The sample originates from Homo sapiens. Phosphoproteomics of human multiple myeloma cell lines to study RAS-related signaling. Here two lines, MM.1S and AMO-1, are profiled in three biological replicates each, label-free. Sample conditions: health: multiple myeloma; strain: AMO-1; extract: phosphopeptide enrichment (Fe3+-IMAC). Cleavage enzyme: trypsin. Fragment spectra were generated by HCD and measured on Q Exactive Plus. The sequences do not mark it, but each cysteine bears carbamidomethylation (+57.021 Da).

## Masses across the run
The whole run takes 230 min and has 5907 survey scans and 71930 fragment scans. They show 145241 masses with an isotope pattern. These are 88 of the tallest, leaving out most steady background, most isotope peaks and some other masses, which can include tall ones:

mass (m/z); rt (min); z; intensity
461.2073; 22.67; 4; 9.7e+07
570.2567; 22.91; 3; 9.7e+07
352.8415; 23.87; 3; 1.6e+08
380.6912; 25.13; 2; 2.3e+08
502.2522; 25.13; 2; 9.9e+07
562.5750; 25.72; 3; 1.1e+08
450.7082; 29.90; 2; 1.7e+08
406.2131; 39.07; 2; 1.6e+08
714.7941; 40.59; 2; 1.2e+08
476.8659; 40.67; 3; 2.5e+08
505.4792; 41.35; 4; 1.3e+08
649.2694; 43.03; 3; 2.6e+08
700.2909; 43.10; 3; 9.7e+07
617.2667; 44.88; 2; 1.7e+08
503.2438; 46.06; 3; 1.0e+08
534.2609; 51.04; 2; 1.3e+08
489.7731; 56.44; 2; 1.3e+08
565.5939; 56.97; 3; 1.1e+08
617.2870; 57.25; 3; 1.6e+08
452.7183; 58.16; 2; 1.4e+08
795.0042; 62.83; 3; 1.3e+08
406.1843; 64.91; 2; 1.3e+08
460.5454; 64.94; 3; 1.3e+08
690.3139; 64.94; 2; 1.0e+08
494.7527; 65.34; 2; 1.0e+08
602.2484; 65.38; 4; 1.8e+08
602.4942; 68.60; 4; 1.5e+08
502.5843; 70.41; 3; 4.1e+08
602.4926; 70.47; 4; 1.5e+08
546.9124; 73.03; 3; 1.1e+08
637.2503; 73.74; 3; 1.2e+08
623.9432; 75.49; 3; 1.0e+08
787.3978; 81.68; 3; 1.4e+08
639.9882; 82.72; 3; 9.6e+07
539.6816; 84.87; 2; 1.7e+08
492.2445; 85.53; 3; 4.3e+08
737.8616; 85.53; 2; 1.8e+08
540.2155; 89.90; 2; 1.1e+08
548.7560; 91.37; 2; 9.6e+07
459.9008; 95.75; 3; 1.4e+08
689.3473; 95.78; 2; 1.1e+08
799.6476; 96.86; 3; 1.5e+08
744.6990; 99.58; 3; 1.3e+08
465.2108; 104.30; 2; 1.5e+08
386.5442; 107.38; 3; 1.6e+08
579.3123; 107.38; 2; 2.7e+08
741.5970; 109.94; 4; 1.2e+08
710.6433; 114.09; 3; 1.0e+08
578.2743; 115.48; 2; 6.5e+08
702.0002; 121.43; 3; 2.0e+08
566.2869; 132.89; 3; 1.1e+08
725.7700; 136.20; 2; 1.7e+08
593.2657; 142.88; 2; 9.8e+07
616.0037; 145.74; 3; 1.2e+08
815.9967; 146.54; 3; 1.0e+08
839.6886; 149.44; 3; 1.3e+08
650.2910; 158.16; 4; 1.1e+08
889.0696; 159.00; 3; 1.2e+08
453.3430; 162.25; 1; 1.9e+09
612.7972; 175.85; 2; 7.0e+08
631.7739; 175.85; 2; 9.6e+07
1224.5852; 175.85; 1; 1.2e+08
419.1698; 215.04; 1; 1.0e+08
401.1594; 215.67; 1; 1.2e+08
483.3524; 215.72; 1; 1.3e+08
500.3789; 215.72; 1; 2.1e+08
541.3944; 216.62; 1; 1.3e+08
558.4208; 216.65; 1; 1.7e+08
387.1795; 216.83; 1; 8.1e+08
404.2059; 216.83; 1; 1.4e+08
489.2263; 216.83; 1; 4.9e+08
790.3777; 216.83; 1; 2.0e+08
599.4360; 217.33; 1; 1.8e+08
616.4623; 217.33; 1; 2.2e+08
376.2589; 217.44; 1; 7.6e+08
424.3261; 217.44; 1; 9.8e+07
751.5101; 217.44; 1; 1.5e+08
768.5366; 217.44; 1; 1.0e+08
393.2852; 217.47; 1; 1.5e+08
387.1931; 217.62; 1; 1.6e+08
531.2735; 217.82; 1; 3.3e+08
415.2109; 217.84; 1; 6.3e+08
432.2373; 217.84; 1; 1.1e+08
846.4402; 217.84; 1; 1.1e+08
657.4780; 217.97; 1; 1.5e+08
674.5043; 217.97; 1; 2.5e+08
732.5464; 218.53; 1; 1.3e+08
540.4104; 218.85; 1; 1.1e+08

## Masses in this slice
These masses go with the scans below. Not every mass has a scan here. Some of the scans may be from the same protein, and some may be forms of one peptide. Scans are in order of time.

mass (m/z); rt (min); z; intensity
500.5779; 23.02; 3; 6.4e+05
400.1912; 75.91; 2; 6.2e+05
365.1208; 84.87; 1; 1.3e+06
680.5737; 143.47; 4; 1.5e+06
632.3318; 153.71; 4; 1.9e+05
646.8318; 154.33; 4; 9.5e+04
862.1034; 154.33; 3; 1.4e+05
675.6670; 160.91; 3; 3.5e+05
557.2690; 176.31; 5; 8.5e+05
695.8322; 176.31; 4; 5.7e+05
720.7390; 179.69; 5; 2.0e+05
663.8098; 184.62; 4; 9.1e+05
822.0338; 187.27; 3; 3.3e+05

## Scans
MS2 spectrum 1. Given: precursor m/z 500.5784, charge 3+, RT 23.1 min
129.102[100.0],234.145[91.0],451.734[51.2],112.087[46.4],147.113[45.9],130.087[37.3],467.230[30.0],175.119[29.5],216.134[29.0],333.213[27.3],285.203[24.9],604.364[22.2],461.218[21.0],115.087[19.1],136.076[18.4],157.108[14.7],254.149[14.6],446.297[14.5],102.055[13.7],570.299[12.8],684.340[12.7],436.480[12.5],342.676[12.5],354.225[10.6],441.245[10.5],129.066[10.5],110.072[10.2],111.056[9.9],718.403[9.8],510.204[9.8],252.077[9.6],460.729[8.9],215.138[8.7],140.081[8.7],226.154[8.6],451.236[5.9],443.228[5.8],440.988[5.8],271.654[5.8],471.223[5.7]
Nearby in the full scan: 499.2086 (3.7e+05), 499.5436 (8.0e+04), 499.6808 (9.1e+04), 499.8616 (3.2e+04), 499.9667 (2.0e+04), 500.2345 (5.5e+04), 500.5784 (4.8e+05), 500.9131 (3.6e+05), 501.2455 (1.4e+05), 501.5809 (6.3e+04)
Likeliest peptide: RKS[+79.9663]SENNGTLVSK
How sure: 0.65
Lower-ranked matches: RKSS[+79.9663]ENNGTLVSK (0.30)
The site of the modification is ambiguous.
Source protein: Lysine-specific demethylase 3A (KDM3A, Q9Y4C1)
Peak labels for the first candidate: y1 147.113 | y2 234.145 | y3 333.213 | y4 446.297 | y6 604.364 | y7 718.403 | b2 285.203 | y1-H2O 129.102 | y1-NH3 130.087 | y2-H2O 216.134 | y4-NH3^2+ 215.138 | b3-H3PO4 354.225 | b5-H3PO4 570.299 | b6-H3PO4 684.340 | b6-H3PO4^2+ 342.676 | immonium E 102.055 | immonium R-NH3 112.087

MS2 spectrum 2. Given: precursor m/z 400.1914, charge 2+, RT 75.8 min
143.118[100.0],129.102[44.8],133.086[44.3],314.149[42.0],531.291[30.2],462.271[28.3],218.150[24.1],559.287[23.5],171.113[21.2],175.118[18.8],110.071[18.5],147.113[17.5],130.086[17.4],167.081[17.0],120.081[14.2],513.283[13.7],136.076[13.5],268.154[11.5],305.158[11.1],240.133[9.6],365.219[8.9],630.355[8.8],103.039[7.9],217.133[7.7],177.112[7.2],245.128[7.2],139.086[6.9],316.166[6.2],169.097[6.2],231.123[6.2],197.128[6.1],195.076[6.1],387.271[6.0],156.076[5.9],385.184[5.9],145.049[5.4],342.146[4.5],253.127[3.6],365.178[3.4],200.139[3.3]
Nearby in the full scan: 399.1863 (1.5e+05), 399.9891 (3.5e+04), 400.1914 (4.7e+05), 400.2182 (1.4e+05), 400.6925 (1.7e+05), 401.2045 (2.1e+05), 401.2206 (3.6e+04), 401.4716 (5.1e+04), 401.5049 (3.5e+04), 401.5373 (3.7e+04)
Likeliest peptide: AVS[+79.9663]PFAK
How sure: 0.99
Lower-ranked matches: n/a
Source protein: Phosphatidylinositide phosphatase SAC2 (INPP5F, Q9Y2H2)
Peak labels: y1 147.113 | y2 218.150 | y3 365.219 | y4 462.271 | b2 171.113 | y1-H2O 129.102 | y1-NH3 130.086 | y2-H2O 200.139 | y5-H3PO4 531.291 | y6-H3PO4 630.355 | b3-H3PO4 240.133 | a2 143.118 | internal PF-CO 217.133 | internal PF 245.128 | internal PFA 316.166 | immonium F 120.081

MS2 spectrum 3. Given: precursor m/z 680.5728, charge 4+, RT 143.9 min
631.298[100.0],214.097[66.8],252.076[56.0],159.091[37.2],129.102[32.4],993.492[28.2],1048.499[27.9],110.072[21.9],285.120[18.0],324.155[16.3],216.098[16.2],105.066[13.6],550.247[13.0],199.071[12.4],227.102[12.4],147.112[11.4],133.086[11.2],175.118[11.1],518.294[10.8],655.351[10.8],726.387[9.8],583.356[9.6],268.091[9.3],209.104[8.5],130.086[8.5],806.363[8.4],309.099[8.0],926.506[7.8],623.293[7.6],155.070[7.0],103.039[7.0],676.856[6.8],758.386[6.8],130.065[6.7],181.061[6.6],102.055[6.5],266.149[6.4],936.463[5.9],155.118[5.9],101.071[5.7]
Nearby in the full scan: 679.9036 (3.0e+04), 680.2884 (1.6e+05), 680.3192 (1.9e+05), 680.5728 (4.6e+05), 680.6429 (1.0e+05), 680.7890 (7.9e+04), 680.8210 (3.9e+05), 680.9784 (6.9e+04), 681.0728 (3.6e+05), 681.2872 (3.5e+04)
Likeliest peptide: SQS[+79.9663]LSSTDSSVHAPSEITVAHGSGLGK
How sure: 0.30
Lower-ranked matches: SQSLSSTDSS[+79.9663]VHAPSEITVAHGSGLGK (0.10); SQSLSS[+79.9663]TDSSVHAPSEITVAHGSGLGK (0.10); SQSLSSTDS[+79.9663]SVHAPSEITVAHGSGLGK (0.10); other (0.40)
The site of the modification is ambiguous.
Source protein: Phosphatidylinositide phosphatase SAC2 (INPP5F, Q9Y2H2), if the peptide is right
Peak labels for the first candidate: y1 147.112 | y6 518.294 | y7 655.351 | y8 726.387 | y10 926.506 | y14^2+ 676.856 | b2 216.098 | y1-H2O 129.102 | y1-NH3 130.086 | b2-NH3 199.071 | b3-H3PO4 285.120 | immonium Q 101.071 | immonium E 102.055 | immonium H 110.072

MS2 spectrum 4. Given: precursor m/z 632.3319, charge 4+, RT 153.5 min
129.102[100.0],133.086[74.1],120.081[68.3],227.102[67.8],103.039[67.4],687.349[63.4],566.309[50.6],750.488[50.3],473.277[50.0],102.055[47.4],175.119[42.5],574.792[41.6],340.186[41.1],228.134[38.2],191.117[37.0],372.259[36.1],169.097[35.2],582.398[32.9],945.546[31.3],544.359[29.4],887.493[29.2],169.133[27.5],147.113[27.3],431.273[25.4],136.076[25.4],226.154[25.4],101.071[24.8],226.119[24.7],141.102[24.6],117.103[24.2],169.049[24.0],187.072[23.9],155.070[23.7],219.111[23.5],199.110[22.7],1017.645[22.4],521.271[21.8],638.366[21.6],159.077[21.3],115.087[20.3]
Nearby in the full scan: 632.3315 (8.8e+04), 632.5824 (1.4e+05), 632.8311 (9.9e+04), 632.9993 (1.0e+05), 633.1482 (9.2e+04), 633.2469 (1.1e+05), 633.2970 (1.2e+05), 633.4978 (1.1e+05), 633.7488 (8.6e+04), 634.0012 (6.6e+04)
Likeliest peptide: VQKS[+79.9663]PPEPEIINQVQQNELKK
How sure: 0.60
Lower-ranked matches: other (0.40)
Source protein: Phosphatidylinositide phosphatase SAC2 (INPP5F, Q9Y2H2), if the peptide is right
Peak labels: y1 147.113 | y7 887.493 | b2 228.134 | y1-H2O 129.102 | immonium Q 101.071 | immonium E 102.055

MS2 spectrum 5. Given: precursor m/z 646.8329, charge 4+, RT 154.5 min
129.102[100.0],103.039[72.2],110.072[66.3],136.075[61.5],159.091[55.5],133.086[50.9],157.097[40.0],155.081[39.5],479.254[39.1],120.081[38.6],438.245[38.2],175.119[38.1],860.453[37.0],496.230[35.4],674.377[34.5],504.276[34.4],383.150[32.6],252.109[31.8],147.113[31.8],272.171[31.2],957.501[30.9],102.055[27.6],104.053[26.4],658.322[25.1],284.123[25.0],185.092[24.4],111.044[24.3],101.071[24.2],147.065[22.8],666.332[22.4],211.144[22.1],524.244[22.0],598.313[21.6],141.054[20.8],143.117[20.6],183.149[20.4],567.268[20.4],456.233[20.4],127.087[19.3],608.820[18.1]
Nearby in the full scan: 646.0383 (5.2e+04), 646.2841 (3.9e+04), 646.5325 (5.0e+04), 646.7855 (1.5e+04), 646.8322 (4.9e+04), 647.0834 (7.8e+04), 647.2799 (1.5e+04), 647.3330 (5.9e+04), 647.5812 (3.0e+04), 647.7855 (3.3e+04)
Likeliest peptide: GGHMIAVS[+79.9663]PQKQVITPGEGIAQSAK
How sure: 0.85
Lower-ranked matches: other (0.15)
Source protein: YEATS domain-containing protein 2 (YEATS2, Q9ULM3)
Peak labels: y1 147.113 | y5 504.276 | y7 674.377 | y9 860.453 | y10 957.501 | y10^2+ 479.254 | b3 252.109 | b4 383.150 | b5 496.230 | b6 567.268 | b7 666.332 | y1-H2O 129.102 | b12-H3PO4^2+ 608.820 | internal PGE 284.123 | immonium Q 101.071 | immonium E 102.055 | immonium M 104.053 | immonium H 110.072

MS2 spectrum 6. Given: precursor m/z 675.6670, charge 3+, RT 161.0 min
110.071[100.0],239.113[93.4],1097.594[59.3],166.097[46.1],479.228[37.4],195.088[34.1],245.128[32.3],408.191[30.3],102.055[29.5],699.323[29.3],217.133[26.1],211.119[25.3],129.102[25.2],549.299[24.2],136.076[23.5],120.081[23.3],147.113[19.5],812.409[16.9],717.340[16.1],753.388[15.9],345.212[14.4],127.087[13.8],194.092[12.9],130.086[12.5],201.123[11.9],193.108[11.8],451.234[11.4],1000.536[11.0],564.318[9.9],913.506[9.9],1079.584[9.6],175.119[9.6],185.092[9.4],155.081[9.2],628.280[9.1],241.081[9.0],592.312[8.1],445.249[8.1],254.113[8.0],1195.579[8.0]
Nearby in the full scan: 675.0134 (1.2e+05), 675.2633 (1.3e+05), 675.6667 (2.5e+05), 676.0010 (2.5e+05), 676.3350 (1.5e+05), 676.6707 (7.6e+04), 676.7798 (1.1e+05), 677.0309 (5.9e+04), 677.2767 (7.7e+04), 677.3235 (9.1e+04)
Likeliest peptide: HTPFYALPSSLERT[+79.9663]PTK
How sure: 0.60
Lower-ranked matches: HTPFYALPSS[+79.9663]LERTPTK (0.25); other (0.15)
The site of the modification is ambiguous.
Source protein: YEATS domain-containing protein 2 (YEATS2, Q9ULM3)
Peak labels for the first candidate: y1 147.113 | y3 345.212 | y10 1195.579 | b2 239.113 | b6 717.340 | y1-H2O 129.102 | y1-NH3 130.086 | y8-H3PO4 913.506 | y9-H3PO4 1000.536 | y10-H3PO4 1097.594 | y10-H3PO4^2+ 549.299 | b5-H2O 628.280 | b6-H2O 699.323 | b7-H2O 812.409 | a2 211.119 | internal PS 185.092 | internal SL 201.123 | internal PF-CO 217.133 | internal PF 245.128 | internal PFY 408.191 | internal PFYA 479.228 | internal PFYAL 592.312 | immonium E 102.055 | immonium H 110.071 | immonium F 120.081 | immonium Y 136.076

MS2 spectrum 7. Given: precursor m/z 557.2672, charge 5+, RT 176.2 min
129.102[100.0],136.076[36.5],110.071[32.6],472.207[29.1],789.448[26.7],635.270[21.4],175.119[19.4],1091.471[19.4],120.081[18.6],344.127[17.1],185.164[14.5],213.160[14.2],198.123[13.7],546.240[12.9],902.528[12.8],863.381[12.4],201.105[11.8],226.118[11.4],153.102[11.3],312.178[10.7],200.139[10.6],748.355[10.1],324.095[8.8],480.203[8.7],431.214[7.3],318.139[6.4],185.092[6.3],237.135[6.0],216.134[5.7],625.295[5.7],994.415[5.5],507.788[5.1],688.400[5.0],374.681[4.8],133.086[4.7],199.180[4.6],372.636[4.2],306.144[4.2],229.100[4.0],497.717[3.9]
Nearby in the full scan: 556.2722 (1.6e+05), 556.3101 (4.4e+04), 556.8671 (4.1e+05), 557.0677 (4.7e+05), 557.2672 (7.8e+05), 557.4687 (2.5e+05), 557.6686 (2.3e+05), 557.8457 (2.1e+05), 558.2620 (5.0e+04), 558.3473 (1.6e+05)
Likeliest peptide: KSPS[+79.9663]AGDVHILTGFAKPMDIYCHR via the M+2 peak
How sure: 0.55
Lower-ranked matches: KS[+79.9663]PSAGDVHILTGFAKPMDIYCHR via the M+2 peak (0.35)
The site of the modification is ambiguous.
Source protein: Phosphatidylinositide phosphatase SAC2 (INPP5F, Q9Y2H2)
Peak labels for the first candidate: y1 175.119 | y2 312.178 | y3 472.207 | y4 635.270 | y4^2+ 318.139 | y5 748.355 | y5^2+ 374.681 | y6 863.381 | y7 994.415 | y7^2+ 497.717 | y8 1091.471 | y8^2+ 546.240 | b2 216.134 | b9^2+ 480.203 | b2-H2O 198.123 | b7-H3PO4 625.295 | b9-H3PO4^2+ 431.214 | internal SP 185.092 | internal AK 200.139 | internal PM-CO 201.105 | internal PM 229.100 | internal VH 237.135 | internal TGF 306.144 | internal PMD 344.127 | immonium H 110.071 | immonium F 120.081 | immonium Y 136.076

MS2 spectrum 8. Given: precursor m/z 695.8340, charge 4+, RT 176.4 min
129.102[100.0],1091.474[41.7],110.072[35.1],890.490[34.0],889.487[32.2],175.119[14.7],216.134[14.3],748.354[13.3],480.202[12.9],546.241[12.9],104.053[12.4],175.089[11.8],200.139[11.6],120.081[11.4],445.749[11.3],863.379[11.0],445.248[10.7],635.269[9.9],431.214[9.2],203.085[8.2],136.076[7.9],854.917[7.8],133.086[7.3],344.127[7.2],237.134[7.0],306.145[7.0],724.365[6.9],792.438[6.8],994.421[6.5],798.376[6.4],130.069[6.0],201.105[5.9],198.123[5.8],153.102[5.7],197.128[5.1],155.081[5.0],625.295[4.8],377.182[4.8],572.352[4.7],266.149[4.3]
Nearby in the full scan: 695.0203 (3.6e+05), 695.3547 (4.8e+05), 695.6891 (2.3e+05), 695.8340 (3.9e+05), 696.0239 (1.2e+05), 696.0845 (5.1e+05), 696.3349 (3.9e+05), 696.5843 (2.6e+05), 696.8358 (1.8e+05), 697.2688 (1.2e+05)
Likeliest peptide: KSPS[+79.9663]AGDVHILTGFAKPMDIYCHR
How sure: 0.75
Lower-ranked matches: KS[+79.9663]PSAGDVHILTGFAKPMDIYCHR (0.20)
The site of the modification is ambiguous.
Source protein: Phosphatidylinositide phosphatase SAC2 (INPP5F, Q9Y2H2)
Peak labels for the first candidate: y1 175.119 | y4 635.269 | y5 748.354 | y6 863.379 | y7 994.421 | y8 1091.474 | y8^2+ 546.241 | y13^2+ 798.376 | y14^2+ 854.917 | b2 216.134 | b9^2+ 480.202 | b2-H2O 198.123 | b7-H3PO4 625.295 | b8-H3PO4 724.365 | b9-H3PO4^2+ 431.214 | internal AK 200.139 | internal VH 237.134 | internal TGF 306.145 | internal PMD 344.127 | internal TGFA 377.182 | immonium M 104.053 | immonium H 110.072 | immonium F 120.081 | immonium Y 136.076

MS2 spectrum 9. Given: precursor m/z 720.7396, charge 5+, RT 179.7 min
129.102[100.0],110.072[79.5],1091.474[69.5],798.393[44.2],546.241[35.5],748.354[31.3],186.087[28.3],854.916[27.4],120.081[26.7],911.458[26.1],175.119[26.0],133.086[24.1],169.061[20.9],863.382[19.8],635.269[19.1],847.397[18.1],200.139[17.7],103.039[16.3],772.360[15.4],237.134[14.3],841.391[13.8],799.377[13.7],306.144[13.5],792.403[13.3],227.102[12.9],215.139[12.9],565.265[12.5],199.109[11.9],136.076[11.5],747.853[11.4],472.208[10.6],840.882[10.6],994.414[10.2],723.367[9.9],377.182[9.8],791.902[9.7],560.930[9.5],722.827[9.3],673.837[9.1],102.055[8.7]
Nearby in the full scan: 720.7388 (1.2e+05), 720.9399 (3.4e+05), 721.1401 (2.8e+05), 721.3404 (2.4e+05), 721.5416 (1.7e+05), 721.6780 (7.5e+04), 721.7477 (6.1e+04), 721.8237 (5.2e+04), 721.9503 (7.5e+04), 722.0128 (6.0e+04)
Likeliest peptide: GQES[+79.9663]PLKKS[+79.9663]PSAGDVHILTGFAKPMDIYCHR
How sure: 0.65
Lower-ranked matches: GQES[+79.9663]PLKKSPS[+79.9663]AGDVHILTGFAKPMDIYCHR (0.15); GQESPLKKS[+79.9663]PS[+79.9663]AGDVHILTGFAKPMDIYCHR (0.10)
The site of the modification is ambiguous.
Source protein: Phosphatidylinositide phosphatase SAC2 (INPP5F, Q9Y2H2)
Peak labels for the first candidate: y1 175.119 | y3 472.208 | y4 635.269 | y5 748.354 | y6 863.382 | y7 994.414 | y8 1091.474 | y8^2+ 546.241 | y12^2+ 747.853 | y14^2+ 854.916 | y15^2+ 911.458 | b2 186.087 | b2-NH3 169.061 | b14-H3PO4^2+ 722.827 | b15-H3PO4^2+ 772.360 | b16-H3PO4^2+ 840.882 | internal AK 200.139 | internal LT 215.139 | internal VH 237.134 | internal TGF 306.144 | internal TGFA 377.182 | immonium E 102.055 | immonium H 110.072 | immonium F 120.081 | immonium Y 136.076 | b16-H3PO4^2+ 13C 841.391

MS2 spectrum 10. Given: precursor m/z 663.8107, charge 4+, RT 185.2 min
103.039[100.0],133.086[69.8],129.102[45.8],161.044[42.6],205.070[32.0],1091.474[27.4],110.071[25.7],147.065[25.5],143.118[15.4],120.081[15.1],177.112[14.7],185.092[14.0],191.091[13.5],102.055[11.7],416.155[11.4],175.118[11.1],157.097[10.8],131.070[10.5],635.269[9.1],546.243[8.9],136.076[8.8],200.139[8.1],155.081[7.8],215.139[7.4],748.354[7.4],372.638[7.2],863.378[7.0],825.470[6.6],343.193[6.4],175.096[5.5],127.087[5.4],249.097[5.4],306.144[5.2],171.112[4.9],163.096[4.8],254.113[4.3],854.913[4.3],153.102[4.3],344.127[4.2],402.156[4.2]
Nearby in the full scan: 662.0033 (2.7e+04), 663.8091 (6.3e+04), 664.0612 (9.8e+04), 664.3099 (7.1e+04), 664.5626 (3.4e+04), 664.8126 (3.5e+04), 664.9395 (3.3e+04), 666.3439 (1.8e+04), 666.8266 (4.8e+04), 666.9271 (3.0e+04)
Likeliest peptide: SPS[+79.9663]AGDVHILTGFAKPMDIYCHR
How sure: 0.70
Lower-ranked matches: S[+79.9663]PSAGDVHILTGFAKPMDIYCHR (0.15); SPSAGDVHILT[+79.9663]GFAKPMDIYCHR (0.05)
The site of the modification is ambiguous.
Source protein: Phosphatidylinositide phosphatase SAC2 (INPP5F, Q9Y2H2)
Peak labels for the first candidate: y1 175.118 | y4 635.269 | y5 748.354 | y6 863.378 | y8 1091.474 | y8^2+ 546.243 | y14^2+ 854.913 | b2 185.092 | b8^2+ 416.155 | b3-H3PO4 254.113 | a2 157.097 | internal TGF 306.144 | internal PMD 344.127 | immonium H 110.071 | immonium F 120.081 | immonium Y 136.076

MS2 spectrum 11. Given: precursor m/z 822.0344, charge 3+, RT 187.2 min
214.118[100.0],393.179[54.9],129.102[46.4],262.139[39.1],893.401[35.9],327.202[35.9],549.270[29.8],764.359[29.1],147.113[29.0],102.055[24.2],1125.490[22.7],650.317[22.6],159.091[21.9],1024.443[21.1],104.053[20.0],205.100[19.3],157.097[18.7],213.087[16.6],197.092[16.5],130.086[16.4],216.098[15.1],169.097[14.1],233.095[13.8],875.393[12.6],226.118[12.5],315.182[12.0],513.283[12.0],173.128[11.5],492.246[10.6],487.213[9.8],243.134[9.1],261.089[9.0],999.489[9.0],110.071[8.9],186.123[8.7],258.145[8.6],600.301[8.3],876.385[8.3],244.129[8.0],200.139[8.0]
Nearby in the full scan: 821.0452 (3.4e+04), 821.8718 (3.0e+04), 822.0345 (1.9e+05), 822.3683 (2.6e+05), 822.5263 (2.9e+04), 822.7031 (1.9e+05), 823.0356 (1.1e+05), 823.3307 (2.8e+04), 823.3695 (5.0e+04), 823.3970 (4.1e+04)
Likeliest peptide: VNLWKSDSS[+79.9663]LETMENTGVMDK
How sure: 0.40
Lower-ranked matches: VNLWKSDS[+79.9663]SLETMENTGVMDK (0.30); VNLWKS[+79.9663]DSSLETMENTGVMDK (0.25)
The site of the modification is ambiguous.
Source protein: Phosphatidylinositide phosphatase SAC2 (INPP5F, Q9Y2H2)
Peak labels for the first candidate: y1 147.113 | y2 262.139 | y3 393.179 | y3^2+ 197.092 | y4 492.246 | y5 549.270 | y6 650.317 | y7 764.359 | y8 893.401 | y9 1024.443 | y10 1125.490 | b2 214.118 | b3 327.202 | b4 513.283 | y1-H2O 129.102 | y1-NH3 130.086 | y2-H2O 244.129 | y8-H2O 875.393 | b9-H3PO4 999.489 | a2 186.123 | internal GV 157.097 | internal TM-CO 205.100 | internal NT 216.098 | internal TM 233.095 | internal LE 243.134 | internal TGV 258.145 | internal ME 261.089 | internal WK 315.182 | immonium E 102.055 | immonium M 104.053 | immonium W 159.091

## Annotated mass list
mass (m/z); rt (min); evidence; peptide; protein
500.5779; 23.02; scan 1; RKS[+79.9663]SENNGTLVSK (site uncertain); KDM3A
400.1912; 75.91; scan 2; AVS[+79.9663]PFAK; INPP5F
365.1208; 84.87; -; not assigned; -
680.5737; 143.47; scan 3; SQS[+79.9663]LSSTDSSVHAPSEITVAHGSGLGK (only a guess); INPP5F, if the peptide is right
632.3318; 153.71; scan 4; VQKS[+79.9663]PPEPEIINQVQQNELKK (uncertain); INPP5F, if the peptide is right
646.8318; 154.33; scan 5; GGHMIAVS[+79.9663]PQKQVITPGEGIAQSAK; YEATS2
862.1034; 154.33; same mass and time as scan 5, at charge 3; GGHMIAVS[+79.9663]PQKQVITPGEGIAQSAK; YEATS2
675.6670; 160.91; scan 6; HTPFYALPSSLERT[+79.9663]PTK (site uncertain); YEATS2
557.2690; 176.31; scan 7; KSPS[+79.9663]AGDVHILTGFAKPMDIYCHR via the M+2 peak (site uncertain); INPP5F
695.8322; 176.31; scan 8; KSPS[+79.9663]AGDVHILTGFAKPMDIYCHR (site uncertain); INPP5F
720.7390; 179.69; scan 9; GQES[+79.9663]PLKKS[+79.9663]PSAGDVHILTGFAKPMDIYCHR (site uncertain); INPP5F
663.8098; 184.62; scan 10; SPS[+79.9663]AGDVHILTGFAKPMDIYCHR (site uncertain); INPP5F
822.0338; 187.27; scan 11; VNLWKSDSS[+79.9663]LETMENTGVMDK (site uncertain); INPP5F

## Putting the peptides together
- Scans 2, 7, 8, 9, 10 and 11: 5 peptides of Phosphatidylinositide phosphatase SAC2 (INPP5F, Q9Y2H2). These scans cover residues 822-842, 932-962 and 1067-1073 of its 1132 residues. Scans 3 and 4 may belong here too.
- Scans 5 and 6: 2 peptides of YEATS domain-containing protein 2 (YEATS2, Q9ULM3). These scans cover residues 394-410 and 620-644 of its 1422 residues.